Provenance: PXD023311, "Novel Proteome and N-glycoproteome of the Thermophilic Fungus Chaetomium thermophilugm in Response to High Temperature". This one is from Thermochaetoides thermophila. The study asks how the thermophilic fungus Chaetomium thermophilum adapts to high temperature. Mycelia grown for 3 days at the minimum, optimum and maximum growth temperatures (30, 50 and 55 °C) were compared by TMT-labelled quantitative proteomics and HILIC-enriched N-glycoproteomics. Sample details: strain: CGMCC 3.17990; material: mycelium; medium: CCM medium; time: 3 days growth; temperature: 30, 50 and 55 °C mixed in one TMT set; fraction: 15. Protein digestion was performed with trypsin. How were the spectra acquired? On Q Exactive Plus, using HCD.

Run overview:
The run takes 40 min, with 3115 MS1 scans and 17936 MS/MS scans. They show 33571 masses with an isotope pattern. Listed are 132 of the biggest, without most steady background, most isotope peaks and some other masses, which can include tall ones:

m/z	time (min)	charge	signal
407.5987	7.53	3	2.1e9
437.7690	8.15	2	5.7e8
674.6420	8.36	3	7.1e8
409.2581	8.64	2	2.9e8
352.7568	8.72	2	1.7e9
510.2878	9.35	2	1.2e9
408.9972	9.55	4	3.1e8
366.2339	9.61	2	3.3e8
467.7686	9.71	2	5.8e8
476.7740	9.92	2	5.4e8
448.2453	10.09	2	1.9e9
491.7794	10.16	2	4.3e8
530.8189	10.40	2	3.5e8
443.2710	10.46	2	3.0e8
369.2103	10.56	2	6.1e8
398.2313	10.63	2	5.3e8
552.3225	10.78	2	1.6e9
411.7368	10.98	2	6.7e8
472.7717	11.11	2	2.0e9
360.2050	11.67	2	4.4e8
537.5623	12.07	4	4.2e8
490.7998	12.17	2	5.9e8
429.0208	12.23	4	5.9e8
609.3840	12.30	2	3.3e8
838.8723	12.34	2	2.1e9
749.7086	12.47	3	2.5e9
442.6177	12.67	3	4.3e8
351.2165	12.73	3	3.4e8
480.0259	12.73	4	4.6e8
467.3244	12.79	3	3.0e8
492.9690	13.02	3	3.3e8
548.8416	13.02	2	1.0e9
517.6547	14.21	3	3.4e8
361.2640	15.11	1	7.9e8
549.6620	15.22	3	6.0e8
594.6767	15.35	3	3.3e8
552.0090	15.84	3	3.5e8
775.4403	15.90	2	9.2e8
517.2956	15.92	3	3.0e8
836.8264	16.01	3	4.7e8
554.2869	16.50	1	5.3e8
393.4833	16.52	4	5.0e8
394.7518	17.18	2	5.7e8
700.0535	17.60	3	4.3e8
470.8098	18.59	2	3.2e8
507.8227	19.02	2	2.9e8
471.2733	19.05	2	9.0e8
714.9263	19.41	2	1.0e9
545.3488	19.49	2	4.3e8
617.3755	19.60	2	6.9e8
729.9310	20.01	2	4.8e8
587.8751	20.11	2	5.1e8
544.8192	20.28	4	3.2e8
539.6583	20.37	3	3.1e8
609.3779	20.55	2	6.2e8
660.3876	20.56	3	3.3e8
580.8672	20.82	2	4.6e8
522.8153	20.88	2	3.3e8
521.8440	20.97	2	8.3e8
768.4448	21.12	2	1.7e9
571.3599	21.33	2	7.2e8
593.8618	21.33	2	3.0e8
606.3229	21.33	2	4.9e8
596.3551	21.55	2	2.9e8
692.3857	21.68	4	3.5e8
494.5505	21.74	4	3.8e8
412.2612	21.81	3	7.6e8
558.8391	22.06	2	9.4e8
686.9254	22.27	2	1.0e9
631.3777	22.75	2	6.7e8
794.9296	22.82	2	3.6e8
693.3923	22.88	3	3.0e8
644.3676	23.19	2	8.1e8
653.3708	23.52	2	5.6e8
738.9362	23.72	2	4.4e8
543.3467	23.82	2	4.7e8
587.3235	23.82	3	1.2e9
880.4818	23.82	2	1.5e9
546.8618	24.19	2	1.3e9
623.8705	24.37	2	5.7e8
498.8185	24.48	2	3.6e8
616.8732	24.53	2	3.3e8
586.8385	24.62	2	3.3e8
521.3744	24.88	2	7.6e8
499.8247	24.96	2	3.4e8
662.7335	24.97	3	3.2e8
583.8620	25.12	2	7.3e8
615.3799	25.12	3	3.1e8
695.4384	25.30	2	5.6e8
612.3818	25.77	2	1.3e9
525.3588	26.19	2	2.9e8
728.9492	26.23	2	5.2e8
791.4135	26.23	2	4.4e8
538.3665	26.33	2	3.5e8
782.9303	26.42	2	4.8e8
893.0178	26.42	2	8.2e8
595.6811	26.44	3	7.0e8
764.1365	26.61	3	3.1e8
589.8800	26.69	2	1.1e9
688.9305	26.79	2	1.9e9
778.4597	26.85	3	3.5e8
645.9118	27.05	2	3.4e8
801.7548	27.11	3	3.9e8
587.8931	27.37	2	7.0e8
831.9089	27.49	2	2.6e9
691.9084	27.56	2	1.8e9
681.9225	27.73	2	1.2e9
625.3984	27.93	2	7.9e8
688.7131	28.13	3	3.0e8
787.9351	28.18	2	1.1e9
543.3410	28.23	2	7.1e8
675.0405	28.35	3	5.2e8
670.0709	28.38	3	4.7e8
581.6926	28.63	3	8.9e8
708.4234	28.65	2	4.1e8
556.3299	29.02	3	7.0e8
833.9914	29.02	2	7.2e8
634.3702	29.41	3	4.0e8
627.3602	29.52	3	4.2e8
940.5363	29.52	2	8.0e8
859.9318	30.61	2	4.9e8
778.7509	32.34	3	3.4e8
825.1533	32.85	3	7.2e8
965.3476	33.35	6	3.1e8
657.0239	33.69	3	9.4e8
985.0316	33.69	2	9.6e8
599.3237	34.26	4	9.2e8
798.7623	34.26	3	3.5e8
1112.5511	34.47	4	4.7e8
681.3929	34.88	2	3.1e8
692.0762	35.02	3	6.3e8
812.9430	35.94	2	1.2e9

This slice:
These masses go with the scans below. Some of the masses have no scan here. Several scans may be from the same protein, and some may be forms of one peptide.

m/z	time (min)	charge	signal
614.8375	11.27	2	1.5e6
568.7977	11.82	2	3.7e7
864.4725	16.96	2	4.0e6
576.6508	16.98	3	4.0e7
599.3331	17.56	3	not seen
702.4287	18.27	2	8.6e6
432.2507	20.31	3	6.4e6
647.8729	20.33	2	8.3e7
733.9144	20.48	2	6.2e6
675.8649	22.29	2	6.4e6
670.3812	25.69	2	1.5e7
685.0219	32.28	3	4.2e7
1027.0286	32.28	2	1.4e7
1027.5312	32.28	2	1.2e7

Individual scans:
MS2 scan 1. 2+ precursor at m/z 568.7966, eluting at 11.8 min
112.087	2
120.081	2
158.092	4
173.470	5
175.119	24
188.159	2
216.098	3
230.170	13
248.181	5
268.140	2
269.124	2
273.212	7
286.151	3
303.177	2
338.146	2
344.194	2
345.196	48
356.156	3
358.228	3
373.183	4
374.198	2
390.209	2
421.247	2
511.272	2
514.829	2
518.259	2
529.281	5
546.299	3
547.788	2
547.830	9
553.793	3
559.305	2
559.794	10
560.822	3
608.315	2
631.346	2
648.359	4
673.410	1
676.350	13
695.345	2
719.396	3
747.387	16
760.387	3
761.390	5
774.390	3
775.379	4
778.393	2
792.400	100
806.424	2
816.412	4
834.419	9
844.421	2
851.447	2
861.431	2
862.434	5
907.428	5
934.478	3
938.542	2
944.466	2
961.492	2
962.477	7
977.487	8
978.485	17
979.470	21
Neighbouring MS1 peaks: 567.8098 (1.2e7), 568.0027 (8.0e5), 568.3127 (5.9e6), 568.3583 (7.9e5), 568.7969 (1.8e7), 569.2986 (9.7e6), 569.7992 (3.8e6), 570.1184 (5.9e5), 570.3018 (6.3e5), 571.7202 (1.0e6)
Best match: [+229.1629]-DPSFASQR
Estimated confidence: 99%
Protein: Vesicular-fusion protein sec17-like protein (CTHT_0008760, G0S051, Chaetomium thermophilum)
Fragment assignments:
112.087	2	immonium R-NH3
120.081	2	immonium F
158.092	4	y1-NH3
173.470	5	?
175.119	24	y1
188.159	2	?
216.098	3	int(SQ)
230.170	13	intact tag
248.181	5	?
268.140	2	?
269.124	2	?
273.212	7	?
286.151	3	y2-NH3
303.177	2	y2
338.146	2	?
344.194	2	?
345.196	48	b1
356.156	3	?
358.228	3	?
373.183	4	y3-NH3
374.198	2	?
390.209	2	y3
421.247	2	?
511.272	2	b3-H2O
514.829	2	?
518.259	2	?
529.281	5	b3
546.299	3	?
547.788	2	?
547.830	9	?
553.793	3	?
559.305	2	?
559.794	10	precursor-H2O++
560.822	3	?
608.315	2	y5
631.346	2	?
648.359	4	a4
673.410	1	?
676.350	13	b4
695.345	2	y6
719.396	3	a5
747.387	16	b5
760.387	3	?
761.390	5	?
774.390	3	y7-H2O
775.379	4	y7-NH3
778.393	2	?
792.400	100	y7
806.424	2	a6
816.412	4	b6-H2O
834.419	9	b6
844.421	2	?
851.447	2	?
861.431	2	?
862.434	5	?
907.428	5	?
934.478	3	a7
938.542	2	?
944.466	2	b7-H2O
961.492	2	?
962.477	7	b7
977.487	8	?
978.485	17	?
979.470	21	?

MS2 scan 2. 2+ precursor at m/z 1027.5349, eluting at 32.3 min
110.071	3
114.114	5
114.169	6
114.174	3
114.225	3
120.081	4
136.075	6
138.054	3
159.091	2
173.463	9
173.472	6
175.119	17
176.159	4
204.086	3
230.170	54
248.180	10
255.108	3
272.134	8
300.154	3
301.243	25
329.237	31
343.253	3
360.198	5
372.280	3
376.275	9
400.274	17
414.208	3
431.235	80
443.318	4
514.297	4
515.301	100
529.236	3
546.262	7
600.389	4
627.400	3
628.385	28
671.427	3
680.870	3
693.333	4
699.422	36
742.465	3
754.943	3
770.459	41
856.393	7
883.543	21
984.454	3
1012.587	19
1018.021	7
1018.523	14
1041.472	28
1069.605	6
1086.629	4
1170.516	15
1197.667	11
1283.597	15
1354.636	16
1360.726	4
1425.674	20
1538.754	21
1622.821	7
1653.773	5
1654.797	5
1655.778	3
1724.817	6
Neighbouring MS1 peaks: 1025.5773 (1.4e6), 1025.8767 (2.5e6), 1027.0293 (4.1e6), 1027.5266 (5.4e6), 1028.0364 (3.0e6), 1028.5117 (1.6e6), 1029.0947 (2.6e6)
Best match: [+229.1629]-VADIAALEGQYFDAANR with an M+1 precursor
Estimated confidence: 99%
Protein: Vesicular-fusion protein sec17-like protein (CTHT_0008760, G0S051, Chaetomium thermophilum)
Fragment assignments:
110.071	3	?
114.114	5	?
114.169	6	?
114.174	3	?
114.225	3	?
120.081	4	immonium F
136.075	6	immonium Y
138.054	3	?
159.091	2	?
173.463	9	?
173.472	6	?
175.119	17	y1
176.159	4	?
204.086	3	?
230.170	54	intact tag
248.180	10	?
255.108	3	?
272.134	8	y2-NH3
300.154	3	int(ADI)
301.243	25	a1
329.237	31	b1
343.253	3	?
360.198	5	y3
372.280	3	a2
376.275	9	?
400.274	17	b2
414.208	3	y4-NH3
431.235	80	y4
443.318	4	?
514.297	4	?
515.301	100	b3
529.236	3	y5-NH3
546.262	7	y5
600.389	4	a4
627.400	3	?
628.385	28	b4
671.427	3	a5
680.870	3	?
693.333	4	y6
699.422	36	b5
742.465	3	a6
754.943	3	?
770.459	41	b6
856.393	7	y7
883.543	21	b7
984.454	3	y8
1012.587	19	b8
1018.021	7	precursor-H2O++
1018.523	14	precursor-NH3++
1041.472	28	y9
1069.605	6	b9
1086.629	4	?
1170.516	15	y10
1197.667	11	b10
1283.597	15	y11
1354.636	16	y12
1360.726	4	b11
1425.674	20	y13
1538.754	21	y14
1622.821	7	b13
1653.773	5	y15
1654.797	5	?
1655.778	3	?
1724.817	6	y16

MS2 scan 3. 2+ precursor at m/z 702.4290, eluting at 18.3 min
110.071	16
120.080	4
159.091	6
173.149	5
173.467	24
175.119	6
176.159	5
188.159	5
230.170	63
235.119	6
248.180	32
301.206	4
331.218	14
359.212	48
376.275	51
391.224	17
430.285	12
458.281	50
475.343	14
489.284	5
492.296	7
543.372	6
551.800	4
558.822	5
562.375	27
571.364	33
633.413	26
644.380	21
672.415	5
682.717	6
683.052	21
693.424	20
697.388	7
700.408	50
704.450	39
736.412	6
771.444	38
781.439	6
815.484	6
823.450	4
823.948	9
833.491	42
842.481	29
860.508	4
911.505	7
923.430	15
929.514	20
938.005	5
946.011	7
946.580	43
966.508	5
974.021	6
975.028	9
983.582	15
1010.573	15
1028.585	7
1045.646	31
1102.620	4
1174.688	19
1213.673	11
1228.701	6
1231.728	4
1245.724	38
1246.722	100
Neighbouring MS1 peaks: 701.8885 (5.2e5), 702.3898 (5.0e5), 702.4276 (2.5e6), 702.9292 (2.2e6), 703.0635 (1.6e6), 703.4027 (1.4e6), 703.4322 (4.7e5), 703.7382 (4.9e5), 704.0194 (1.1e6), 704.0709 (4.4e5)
Best match: [+229.1629]-EVIEAASVK[+229.1629]
Estimated confidence: 99%
Protein: Uncharacterized protein (CTHT_0025460, G0S5Z4, Chaetomium thermophilum)
Fragment assignments:
110.071	16	?
120.080	4	?
159.091	6	?
173.149	5	?
173.467	24	?
175.119	6	?
176.159	5	?
188.159	5	?
230.170	63	intact tag
235.119	6	?
248.180	32	?
301.206	4	?
331.218	14	a1
359.212	48	b1
376.275	51	y1
391.224	17	?
430.285	12	a2
458.281	50	b2
475.343	14	y2
489.284	5	?
492.296	7	?
543.372	6	a3
551.800	4	?
558.822	5	?
562.375	27	y3
571.364	33	b3
633.413	26	y4
644.380	21	?
672.415	5	a4
682.717	6	?
683.052	21	?
693.424	20	precursor-H2O++
697.388	7	?
700.408	50	b4
704.450	39	y5
736.412	6	?
771.444	38	b5
781.439	6	?
815.484	6	y6-H2O
823.450	4	?
823.948	9	?
833.491	42	y6
842.481	29	b6
860.508	4	?
911.505	7	b7-H2O
923.430	15	?
929.514	20	b7
938.005	5	?
946.011	7	?
946.580	43	y7
966.508	5	?
974.021	6	?
975.028	9	?
983.582	15	?
1010.573	15	b8-H2O
1028.585	7	b8
1045.646	31	y8
1102.620	4	?
1174.688	19	?
1213.673	11	?
1228.701	6	?
1231.728	4	?
1245.724	38	?
1246.722	100	?

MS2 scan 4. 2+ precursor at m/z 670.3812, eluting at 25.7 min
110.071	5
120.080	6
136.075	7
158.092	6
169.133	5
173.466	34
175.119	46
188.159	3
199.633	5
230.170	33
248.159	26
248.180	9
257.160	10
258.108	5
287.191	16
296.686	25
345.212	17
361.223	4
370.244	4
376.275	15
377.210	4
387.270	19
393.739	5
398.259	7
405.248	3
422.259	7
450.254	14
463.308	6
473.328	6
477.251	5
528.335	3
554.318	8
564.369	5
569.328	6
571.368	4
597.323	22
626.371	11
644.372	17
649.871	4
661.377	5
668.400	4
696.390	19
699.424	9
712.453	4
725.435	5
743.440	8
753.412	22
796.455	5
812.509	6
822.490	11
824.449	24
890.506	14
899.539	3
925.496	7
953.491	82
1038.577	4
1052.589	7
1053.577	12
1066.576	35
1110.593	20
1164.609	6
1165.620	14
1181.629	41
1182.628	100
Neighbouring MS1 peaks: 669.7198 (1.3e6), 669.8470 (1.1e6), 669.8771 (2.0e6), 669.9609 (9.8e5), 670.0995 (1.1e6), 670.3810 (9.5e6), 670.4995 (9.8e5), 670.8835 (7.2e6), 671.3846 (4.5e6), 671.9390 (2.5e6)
Best match: [+229.1629]-GYFVGAELVR
Estimated confidence: 99%
Protein: GCS light chain (CTHT_0051000, G0SD97, Chaetomium thermophilum)
Fragment assignments:
110.071	5	?
120.080	6	immonium F
136.075	7	immonium Y
158.092	6	y1-NH3
169.133	5	?
173.466	34	?
175.119	46	y1
188.159	3	?
199.633	5	?
230.170	33	intact tag
248.159	26	?
248.180	9	?
257.160	10	y2-NH3
258.108	5	int(GAE)
287.191	16	b1
296.686	25	?
345.212	17	?
361.223	4	?
370.244	4	y3-NH3
376.275	15	?
377.210	4	?
387.270	19	y3
393.739	5	?
398.259	7	?
405.248	3	?
422.259	7	a2
450.254	14	b2
463.308	6	?
473.328	6	?
477.251	5	?
528.335	3	?
554.318	8	?
564.369	5	?
569.328	6	a3
571.368	4	?
597.323	22	b3
626.371	11	?
644.372	17	y6
649.871	4	?
661.377	5	precursor-H2O++
668.400	4	a4
696.390	19	b4
699.424	9	?
712.453	4	?
725.435	5	y7-H2O
743.440	8	y7
753.412	22	b5
796.455	5	a6
812.509	6	?
822.490	11	?
824.449	24	b6
890.506	14	y8
899.539	3	?
925.496	7	a7
953.491	82	b7
1038.577	4	a8
1052.589	7	?
1053.577	12	y9
1066.576	35	b8
1110.593	20	?
1164.609	6	?
1165.620	14	?
1181.629	41	?
1182.628	100	?
Probably co-isolated: [+229.1629]-VLEQLSGQTPVYSK[+229.1629], charge 3, m/z 669.72; its peaks: y1 376.275, y2 463.308, b3 571.368, y3 626.371, b4 699.424, b5 812.509, y5 822.490, b6 899.539

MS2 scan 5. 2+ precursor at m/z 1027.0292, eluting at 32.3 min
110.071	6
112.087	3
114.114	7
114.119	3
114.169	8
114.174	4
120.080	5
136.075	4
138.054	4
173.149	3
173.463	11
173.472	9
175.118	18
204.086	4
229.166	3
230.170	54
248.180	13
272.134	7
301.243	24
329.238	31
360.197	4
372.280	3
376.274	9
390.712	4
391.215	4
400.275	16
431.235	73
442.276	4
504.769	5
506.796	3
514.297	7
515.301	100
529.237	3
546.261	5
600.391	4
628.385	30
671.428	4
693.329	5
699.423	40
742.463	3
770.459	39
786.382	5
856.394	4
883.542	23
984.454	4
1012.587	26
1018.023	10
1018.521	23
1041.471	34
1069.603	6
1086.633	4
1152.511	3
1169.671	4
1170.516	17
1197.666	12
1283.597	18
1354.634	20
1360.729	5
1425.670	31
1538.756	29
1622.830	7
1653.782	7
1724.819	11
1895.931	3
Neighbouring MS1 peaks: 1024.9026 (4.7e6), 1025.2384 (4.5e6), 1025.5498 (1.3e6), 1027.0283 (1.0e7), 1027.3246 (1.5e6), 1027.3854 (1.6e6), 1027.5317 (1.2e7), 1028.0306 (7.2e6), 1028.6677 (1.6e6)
Best match: [+229.1629]-VADIAALEGQYFDAANR
Estimated confidence: 99%
Protein: Vesicular-fusion protein sec17-like protein (CTHT_0008760, G0S051, Chaetomium thermophilum)
Fragment assignments:
110.071	6	?
112.087	3	immonium R-NH3
114.114	7	?
114.119	3	?
114.169	8	?
114.174	4	?
120.080	5	immonium F
136.075	4	immonium Y
138.054	4	?
173.149	3	?
173.463	11	?
173.472	9	?
175.118	18	y1
204.086	4	?
229.166	3	?
230.170	54	intact tag
248.180	13	?
272.134	7	y2-NH3
301.243	24	a1
329.238	31	b1
360.197	4	y3
372.280	3	a2
376.274	9	?
390.712	4	?
391.215	4	?
400.275	16	b2
431.235	73	y4
442.276	4	?
504.769	5	?
506.796	3	?
514.297	7	?
515.301	100	b3
529.237	3	y5-NH3
546.261	5	y5
600.391	4	a4
628.385	30	b4
671.428	4	a5
693.329	5	y6
699.423	40	b5
742.463	3	a6
770.459	39	b6
786.382	5	?
856.394	4	y7
883.542	23	b7
984.454	4	y8
1012.587	26	b8
1018.023	10	precursor-H2O++
1018.521	23	precursor-NH3++
1041.471	34	y9
1069.603	6	b9
1086.633	4	?
1152.511	3	y10-H2O
1169.671	4	a10
1170.516	17	y10
1197.666	12	b10
1283.597	18	y11
1354.634	20	y12
1360.729	5	b11
1425.670	31	y13
1538.756	29	y14
1622.830	7	b13
1653.782	7	y15
1724.819	11	y16
1895.931	3	?

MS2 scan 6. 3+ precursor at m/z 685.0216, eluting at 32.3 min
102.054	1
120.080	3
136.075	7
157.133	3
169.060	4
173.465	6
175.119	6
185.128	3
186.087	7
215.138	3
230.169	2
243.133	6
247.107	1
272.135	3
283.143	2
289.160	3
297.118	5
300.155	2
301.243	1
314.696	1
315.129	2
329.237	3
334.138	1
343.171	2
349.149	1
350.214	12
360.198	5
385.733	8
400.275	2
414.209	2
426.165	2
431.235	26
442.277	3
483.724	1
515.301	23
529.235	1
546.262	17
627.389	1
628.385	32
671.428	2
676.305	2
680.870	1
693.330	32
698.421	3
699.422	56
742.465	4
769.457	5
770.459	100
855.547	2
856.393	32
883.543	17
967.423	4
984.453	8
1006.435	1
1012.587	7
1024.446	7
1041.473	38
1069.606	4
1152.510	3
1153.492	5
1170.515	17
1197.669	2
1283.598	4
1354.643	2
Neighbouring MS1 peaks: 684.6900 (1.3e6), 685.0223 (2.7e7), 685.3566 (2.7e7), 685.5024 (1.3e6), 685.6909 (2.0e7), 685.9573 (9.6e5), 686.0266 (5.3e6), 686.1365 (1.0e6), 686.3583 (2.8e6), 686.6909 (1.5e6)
Same neutral mass as scan 5, at another charge and at about the same time. Recurring here: scan 5's y5, y6, y7, y8, y9, y10, y11 and y12.
Best match: [+229.1629]-VADIAALEGQYFDAANR
Estimated confidence: 99%
Protein: Vesicular-fusion protein sec17-like protein (CTHT_0008760, G0S051, Chaetomium thermophilum)
Fragment assignments:
102.054	1	immonium E
120.080	3	immonium F
136.075	7	immonium Y
157.133	3	int(IA-CO)
169.060	4	?
173.465	6	?
175.119	6	y1
185.128	3	int(IA)
186.087	7	int(GQ)
215.138	3	int(LE-CO)
230.169	2	intact tag
243.133	6	int(LE)
247.107	1	?
272.135	3	y2-NH3
283.143	2	?
289.160	3	y2
297.118	5	int(EGQ-H2O)
300.155	2	int(ADI)
301.243	1	a1
314.696	1	?
315.129	2	int(EGQ)
329.237	3	b1
334.138	1	int(FDA)
343.171	2	y3-NH3
349.149	1	int(GQY)
350.214	12	?
360.198	5	y3
385.733	8	?
400.275	2	b2
414.209	2	y4-NH3
426.165	2	int(YFD)
431.235	26	y4
442.277	3	?
483.724	1	y8-H2O++
515.301	23	b3
529.235	1	y5-NH3
546.262	17	y5
627.389	1	?
628.385	32	b4
671.428	2	a5
676.305	2	y6-NH3
680.870	1	?
693.330	32	y6
698.421	3	?
699.422	56	b5
742.465	4	a6
769.457	5	?
770.459	100	b6
855.547	2	a7
856.393	32	y7
883.543	17	b7
967.423	4	y8-NH3
984.453	8	y8
1006.435	1	?
1012.587	7	b8
1024.446	7	y9-NH3
1041.473	38	y9
1069.606	4	b9
1152.510	3	y10-H2O
1153.492	5	y10-NH3
1170.515	17	y10
1197.669	2	b10
1283.598	4	y11
1354.643	2	y12

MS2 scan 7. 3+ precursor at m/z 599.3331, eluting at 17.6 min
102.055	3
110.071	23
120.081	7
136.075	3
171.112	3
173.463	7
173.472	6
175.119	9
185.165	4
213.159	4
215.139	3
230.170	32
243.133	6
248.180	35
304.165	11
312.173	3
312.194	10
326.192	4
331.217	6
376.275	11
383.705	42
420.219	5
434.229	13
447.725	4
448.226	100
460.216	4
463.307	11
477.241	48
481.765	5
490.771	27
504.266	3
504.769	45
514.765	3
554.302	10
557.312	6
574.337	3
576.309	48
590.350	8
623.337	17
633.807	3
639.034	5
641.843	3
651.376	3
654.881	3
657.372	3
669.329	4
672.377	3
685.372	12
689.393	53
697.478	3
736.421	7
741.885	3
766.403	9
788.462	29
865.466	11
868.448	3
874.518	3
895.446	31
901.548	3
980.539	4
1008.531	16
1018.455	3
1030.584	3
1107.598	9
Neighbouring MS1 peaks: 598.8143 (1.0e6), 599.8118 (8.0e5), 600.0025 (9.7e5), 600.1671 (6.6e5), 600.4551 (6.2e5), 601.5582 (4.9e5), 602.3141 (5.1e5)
Best match: [+229.1629]-H[+57.0215]QVDEIVLVGGSTR
Estimated confidence: 70%
Lower-ranked matches: none of these, probability 30%
Protein: Ribosome-associated molecular chaperone SSB1 (SSB1, G0SCU5, Chaetomium thermophilum), if the peptide is right
Fragment assignments:
102.055	3	immonium E
110.071	23	immonium H
120.081	7	?
136.075	3	?
171.112	3	?
173.463	7	?
173.472	6	?
175.119	9	y1
185.165	4	int(IV-CO)
213.159	4	int(IV)
215.139	3	int(EI-CO)
230.170	32	intact tag
243.133	6	int(EI)
248.180	35	?
304.165	11	?
312.173	3	?
312.194	10	?
326.192	4	b3++
331.217	6	?
376.275	11	?
383.705	42	b4++
420.219	5	y4
434.229	13	?
447.725	4	?
448.226	100	b5++
460.216	4	y5-NH3
463.307	11	?
477.241	48	y5
481.765	5	?
490.771	27	?
504.266	3	?
504.769	45	b6++
514.765	3	?
554.302	10	b7++
557.312	6	?
574.337	3	?
576.309	48	y6
590.350	8	?
623.337	17	?
633.807	3	?
639.034	5	?
641.843	3	?
651.376	3	b3
654.881	3	?
657.372	3	?
669.329	4	?
672.377	3	?
685.372	12	?
689.393	53	y7
697.478	3	?
736.421	7	?
741.885	3	?
766.403	9	b4
788.462	29	y8
865.466	11	?
868.448	3	?
874.518	3	?
895.446	31	b5
901.548	3	y9
980.539	4	a6
1008.531	16	b6
1018.455	3	?
1030.584	3	y10
1107.598	9	b7

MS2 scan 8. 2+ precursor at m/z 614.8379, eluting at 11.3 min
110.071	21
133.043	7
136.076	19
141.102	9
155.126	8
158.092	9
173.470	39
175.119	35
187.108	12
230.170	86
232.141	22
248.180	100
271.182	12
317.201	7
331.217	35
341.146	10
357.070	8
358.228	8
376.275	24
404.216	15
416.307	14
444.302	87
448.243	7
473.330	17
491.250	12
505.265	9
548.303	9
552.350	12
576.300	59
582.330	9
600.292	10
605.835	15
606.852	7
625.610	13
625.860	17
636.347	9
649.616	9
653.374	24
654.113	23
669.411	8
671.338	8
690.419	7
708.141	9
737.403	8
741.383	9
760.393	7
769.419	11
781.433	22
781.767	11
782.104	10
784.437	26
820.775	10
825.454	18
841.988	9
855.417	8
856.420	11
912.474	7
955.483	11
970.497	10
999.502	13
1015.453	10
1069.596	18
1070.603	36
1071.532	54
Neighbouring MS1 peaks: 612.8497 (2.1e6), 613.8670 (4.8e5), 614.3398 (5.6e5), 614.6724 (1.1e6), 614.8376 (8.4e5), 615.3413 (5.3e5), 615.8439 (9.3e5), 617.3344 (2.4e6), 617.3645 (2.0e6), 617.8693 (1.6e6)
Best match: [+229.1629]-SMGAPPQGVR
Estimated confidence: 80%
Lower-ranked matches: none of these, probability 20%
Protein: Dynein heavy chain, cytoplasmic (CTHT_0038920, G0S3U5, Chaetomium thermophilum), if the peptide is right
Fragment assignments:
110.071	21	?
133.043	7	?
136.076	19	?
141.102	9	?
155.126	8	?
158.092	9	y1-NH3
173.470	39	?
175.119	35	y1
187.108	12	?
230.170	86	intact tag
232.141	22	?
248.180	100	?
271.182	12	?
317.201	7	b1
331.217	35	?
341.146	10	?
357.070	8	?
358.228	8	?
376.275	24	?
404.216	15	?
416.307	14	?
444.302	87	?
448.243	7	b2
473.330	17	?
491.250	12	?
505.265	9	b3
548.303	9	a4
552.350	12	?
576.300	59	b4
582.330	9	?
600.292	10	?
605.835	15	precursor-H2O++
606.852	7	?
625.610	13	?
625.860	17	?
636.347	9	y6-NH3
649.616	9	?
653.374	24	y6
654.113	23	?
669.411	8	?
671.338	8	?
690.419	7	?
708.141	9	?
737.403	8	?
741.383	9	?
760.393	7	?
769.419	11	?
781.433	22	y8
781.767	11	?
782.104	10	?
784.437	26	?
820.775	10	?
825.454	18	?
841.988	9	?
855.417	8	?
856.420	11	?
912.474	7	y9
955.483	11	b8
970.497	10	?
999.502	13	?
1015.453	10	?
1069.596	18	?
1070.603	36	?
1071.532	54	?

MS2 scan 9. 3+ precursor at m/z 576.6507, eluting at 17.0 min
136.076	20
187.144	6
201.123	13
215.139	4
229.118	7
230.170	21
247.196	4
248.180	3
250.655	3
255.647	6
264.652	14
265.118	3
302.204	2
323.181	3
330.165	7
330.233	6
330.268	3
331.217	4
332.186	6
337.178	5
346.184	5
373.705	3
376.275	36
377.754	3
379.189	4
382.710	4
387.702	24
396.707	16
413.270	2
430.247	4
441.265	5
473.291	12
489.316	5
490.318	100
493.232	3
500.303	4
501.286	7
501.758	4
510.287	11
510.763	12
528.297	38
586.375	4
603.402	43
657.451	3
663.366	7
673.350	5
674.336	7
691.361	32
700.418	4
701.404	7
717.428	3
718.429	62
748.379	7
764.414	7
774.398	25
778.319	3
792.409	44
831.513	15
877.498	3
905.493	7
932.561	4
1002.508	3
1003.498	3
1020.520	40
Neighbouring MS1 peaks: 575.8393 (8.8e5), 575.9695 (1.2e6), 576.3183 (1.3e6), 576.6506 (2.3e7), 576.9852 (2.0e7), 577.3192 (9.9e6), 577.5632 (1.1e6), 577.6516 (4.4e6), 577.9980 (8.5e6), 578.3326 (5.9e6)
Best match: [+229.1629]-NC[+57.0215]C[+57.0215]NVPPPLAK[+229.1629]
Estimated confidence: 90%
Protein: GCS light chain (CTHT_0051000, G0SD97, Chaetomium thermophilum)
Fragment assignments:
136.076	20	?
187.144	6	?
201.123	13	?
215.139	4	?
229.118	7	?
230.170	21	intact tag
247.196	4	?
248.180	3	?
250.655	3	?
255.647	6	?
264.652	14	?
265.118	3	?
302.204	2	?
323.181	3	?
330.165	7	?
330.233	6	?
330.268	3	?
331.217	4	?
332.186	6	?
337.178	5	?
346.184	5	?
373.705	3	?
376.275	36	y1
377.754	3	y5++
379.189	4	?
382.710	4	?
387.702	24	?
396.707	16	?
413.270	2	?
430.247	4	?
441.265	5	?
473.291	12	?
489.316	5	?
490.318	100	?
493.232	3	?
500.303	4	?
501.286	7	?
501.758	4	?
510.287	11	?
510.763	12	?
528.297	38	?
586.375	4	?
603.402	43	?
657.451	3	y4
663.366	7	?
673.350	5	?
674.336	7	?
691.361	32	?
700.418	4	?
701.404	7	?
717.428	3	?
718.429	62	?
748.379	7	?
764.414	7	?
774.398	25	?
778.319	3	b4
792.409	44	?
831.513	15	?
877.498	3	?
905.493	7	?
932.561	4	?
1002.508	3	?
1003.498	3	?
1020.520	40	?

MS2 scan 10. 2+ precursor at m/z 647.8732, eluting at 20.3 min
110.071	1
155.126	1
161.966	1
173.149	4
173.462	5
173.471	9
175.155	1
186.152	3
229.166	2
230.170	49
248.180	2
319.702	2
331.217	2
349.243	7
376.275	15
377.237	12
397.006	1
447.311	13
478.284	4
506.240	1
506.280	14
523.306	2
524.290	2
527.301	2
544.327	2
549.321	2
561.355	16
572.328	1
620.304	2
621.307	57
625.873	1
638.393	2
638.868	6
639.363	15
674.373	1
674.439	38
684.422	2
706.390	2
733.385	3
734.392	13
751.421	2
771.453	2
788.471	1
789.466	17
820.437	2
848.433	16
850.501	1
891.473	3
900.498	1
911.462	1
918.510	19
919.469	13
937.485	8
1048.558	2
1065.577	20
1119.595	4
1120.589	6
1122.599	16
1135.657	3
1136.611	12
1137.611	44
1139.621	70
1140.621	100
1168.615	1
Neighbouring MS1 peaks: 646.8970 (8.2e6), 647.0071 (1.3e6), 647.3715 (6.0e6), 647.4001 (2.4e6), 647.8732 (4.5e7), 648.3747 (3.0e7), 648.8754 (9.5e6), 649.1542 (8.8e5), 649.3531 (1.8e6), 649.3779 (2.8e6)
Best match: [+229.1629]-FEDLNAK[+229.1629]
Estimated confidence: 99%
Protein: Ribosome-associated molecular chaperone SSB1 (SSB1, G0SCU5, Chaetomium thermophilum)
Fragment assignments:
110.071	1	?
155.126	1	?
161.966	1	?
173.149	4	?
173.462	5	?
173.471	9	?
175.155	1	?
186.152	3	?
229.166	2	?
230.170	49	intact tag
248.180	2	?
319.702	2	?
331.217	2	?
349.243	7	a1
376.275	15	y1
377.237	12	b1
397.006	1	?
447.311	13	y2
478.284	4	a2
506.240	1	?
506.280	14	b2
523.306	2	?
524.290	2	?
527.301	2	?
544.327	2	y3-NH3
549.321	2	?
561.355	16	y3
572.328	1	?
620.304	2	?
621.307	57	b3
625.873	1	?
638.393	2	?
638.868	6	precursor-H2O++
639.363	15	precursor-NH3++
674.373	1	?
674.439	38	y4
684.422	2	?
706.390	2	?
733.385	3	?
734.392	13	b4
751.421	2	?
771.453	2	y5-H2O
788.471	1	?
789.466	17	y5
820.437	2	a5
848.433	16	b5
850.501	1	?
891.473	3	a6
900.498	1	y6-H2O
911.462	1	?
918.510	19	y6
919.469	13	b6
937.485	8	?
1048.558	2	?
1065.577	20	?
1119.595	4	?
1120.589	6	?
1122.599	16	?
1135.657	3	?
1136.611	12	?
1137.611	44	?
1139.621	70	?
1140.621	100	?
1168.615	1	?

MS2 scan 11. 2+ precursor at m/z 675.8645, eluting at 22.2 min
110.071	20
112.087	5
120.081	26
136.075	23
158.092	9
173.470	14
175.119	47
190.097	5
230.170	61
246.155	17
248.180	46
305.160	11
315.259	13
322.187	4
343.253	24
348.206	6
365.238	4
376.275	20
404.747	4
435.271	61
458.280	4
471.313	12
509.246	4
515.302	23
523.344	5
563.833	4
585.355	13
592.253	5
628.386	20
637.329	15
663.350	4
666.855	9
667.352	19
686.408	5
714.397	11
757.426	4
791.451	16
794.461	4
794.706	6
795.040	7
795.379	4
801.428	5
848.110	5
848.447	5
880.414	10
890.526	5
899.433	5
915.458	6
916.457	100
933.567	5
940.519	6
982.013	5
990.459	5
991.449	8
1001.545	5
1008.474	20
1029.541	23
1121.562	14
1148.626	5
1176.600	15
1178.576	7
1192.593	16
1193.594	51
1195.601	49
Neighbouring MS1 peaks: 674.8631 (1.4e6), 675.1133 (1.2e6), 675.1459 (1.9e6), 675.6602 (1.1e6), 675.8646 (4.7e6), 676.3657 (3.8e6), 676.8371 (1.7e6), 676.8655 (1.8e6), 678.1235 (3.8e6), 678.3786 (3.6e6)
Best match: [+229.1629]-LQNESDLFR
Estimated confidence: 99%
Protein: Dynein heavy chain, cytoplasmic (CTHT_0038920, G0S3U5, Chaetomium thermophilum)
Fragment assignments:
110.071	20	?
112.087	5	immonium R-NH3
120.081	26	immonium F
136.075	23	?
158.092	9	y1-NH3
173.470	14	?
175.119	47	y1
190.097	5	?
230.170	61	intact tag
246.155	17	?
248.180	46	?
305.160	11	y2-NH3
315.259	13	a1
322.187	4	y2
343.253	24	b1
348.206	6	?
365.238	4	?
376.275	20	?
404.747	4	?
435.271	61	y3
458.280	4	?
471.313	12	b2
509.246	4	?
515.302	23	?
523.344	5	?
563.833	4	?
585.355	13	b3
592.253	5	?
628.386	20	?
637.329	15	y5
663.350	4	?
666.855	9	precursor-H2O++
667.352	19	precursor-NH3++
686.408	5	?
714.397	11	b4
757.426	4	?
791.451	16	?
794.461	4	?
794.706	6	?
795.040	7	?
795.379	4	?
801.428	5	b5
848.110	5	?
848.447	5	?
880.414	10	y7
890.526	5	?
899.433	5	b6-NH3
915.458	6	?
916.457	100	b6
933.567	5	?
940.519	6	?
982.013	5	?
990.459	5	y8-H2O
991.449	8	y8-NH3
1001.545	5	a7
1008.474	20	y8
1029.541	23	b7
1121.562	14	?
1148.626	5	?
1176.600	15	b8
1178.576	7	?
1192.593	16	?
1193.594	51	?
1195.601	49	?

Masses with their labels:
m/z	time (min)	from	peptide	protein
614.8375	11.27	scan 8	[+229.1629]-SMGAPPQGVR (uncertain)	Dynein heavy chain, cytoplasmic (G0S3U5), if the peptide is right
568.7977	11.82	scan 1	[+229.1629]-DPSFASQR	Vesicular-fusion protein sec17-like protein (G0S051)
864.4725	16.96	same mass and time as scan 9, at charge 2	[+229.1629]-NC[+57.0215]C[+57.0215]NVPPPLAK[+229.1629]	GCS light chain (G0SD97)
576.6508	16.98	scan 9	[+229.1629]-NC[+57.0215]C[+57.0215]NVPPPLAK[+229.1629]	GCS light chain (G0SD97)
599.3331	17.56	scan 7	[+229.1629]-H[+57.0215]QVDEIVLVGGSTR (uncertain)	SSB1, if the peptide is right
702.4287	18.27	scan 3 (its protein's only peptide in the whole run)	[+229.1629]-EVIEAASVK[+229.1629]	Uncharacterized protein (G0S5Z4) (rests on one peptide)
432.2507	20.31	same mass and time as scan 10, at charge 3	[+229.1629]-FEDLNAK[+229.1629]	SSB1
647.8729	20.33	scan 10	[+229.1629]-FEDLNAK[+229.1629]	SSB1
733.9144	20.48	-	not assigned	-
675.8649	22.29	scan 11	[+229.1629]-LQNESDLFR	Dynein heavy chain, cytoplasmic (G0S3U5)
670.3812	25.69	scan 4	[+229.1629]-GYFVGAELVR	GCS light chain (G0SD97)
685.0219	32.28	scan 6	[+229.1629]-VADIAALEGQYFDAANR	Vesicular-fusion protein sec17-like protein (G0S051)
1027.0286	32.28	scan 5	[+229.1629]-VADIAALEGQYFDAANR	Vesicular-fusion protein sec17-like protein (G0S051)
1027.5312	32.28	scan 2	[+229.1629]-VADIAALEGQYFDAANR with an M+1 precursor	Vesicular-fusion protein sec17-like protein (G0S051)

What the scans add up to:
- Scans 1, 2, 5 and 6: 2 peptides of Vesicular-fusion protein sec17-like protein (CTHT_0008760, G0S051, Chaetomium thermophilum). These scans cover residues 163-179 and 228-235 of its 291 residues.
- Scans 4 and 9: 2 peptides of GCS light chain (CTHT_0051000, G0SD97, Chaetomium thermophilum). These scans cover residues 252-262 and 324-333 of its 335 residues.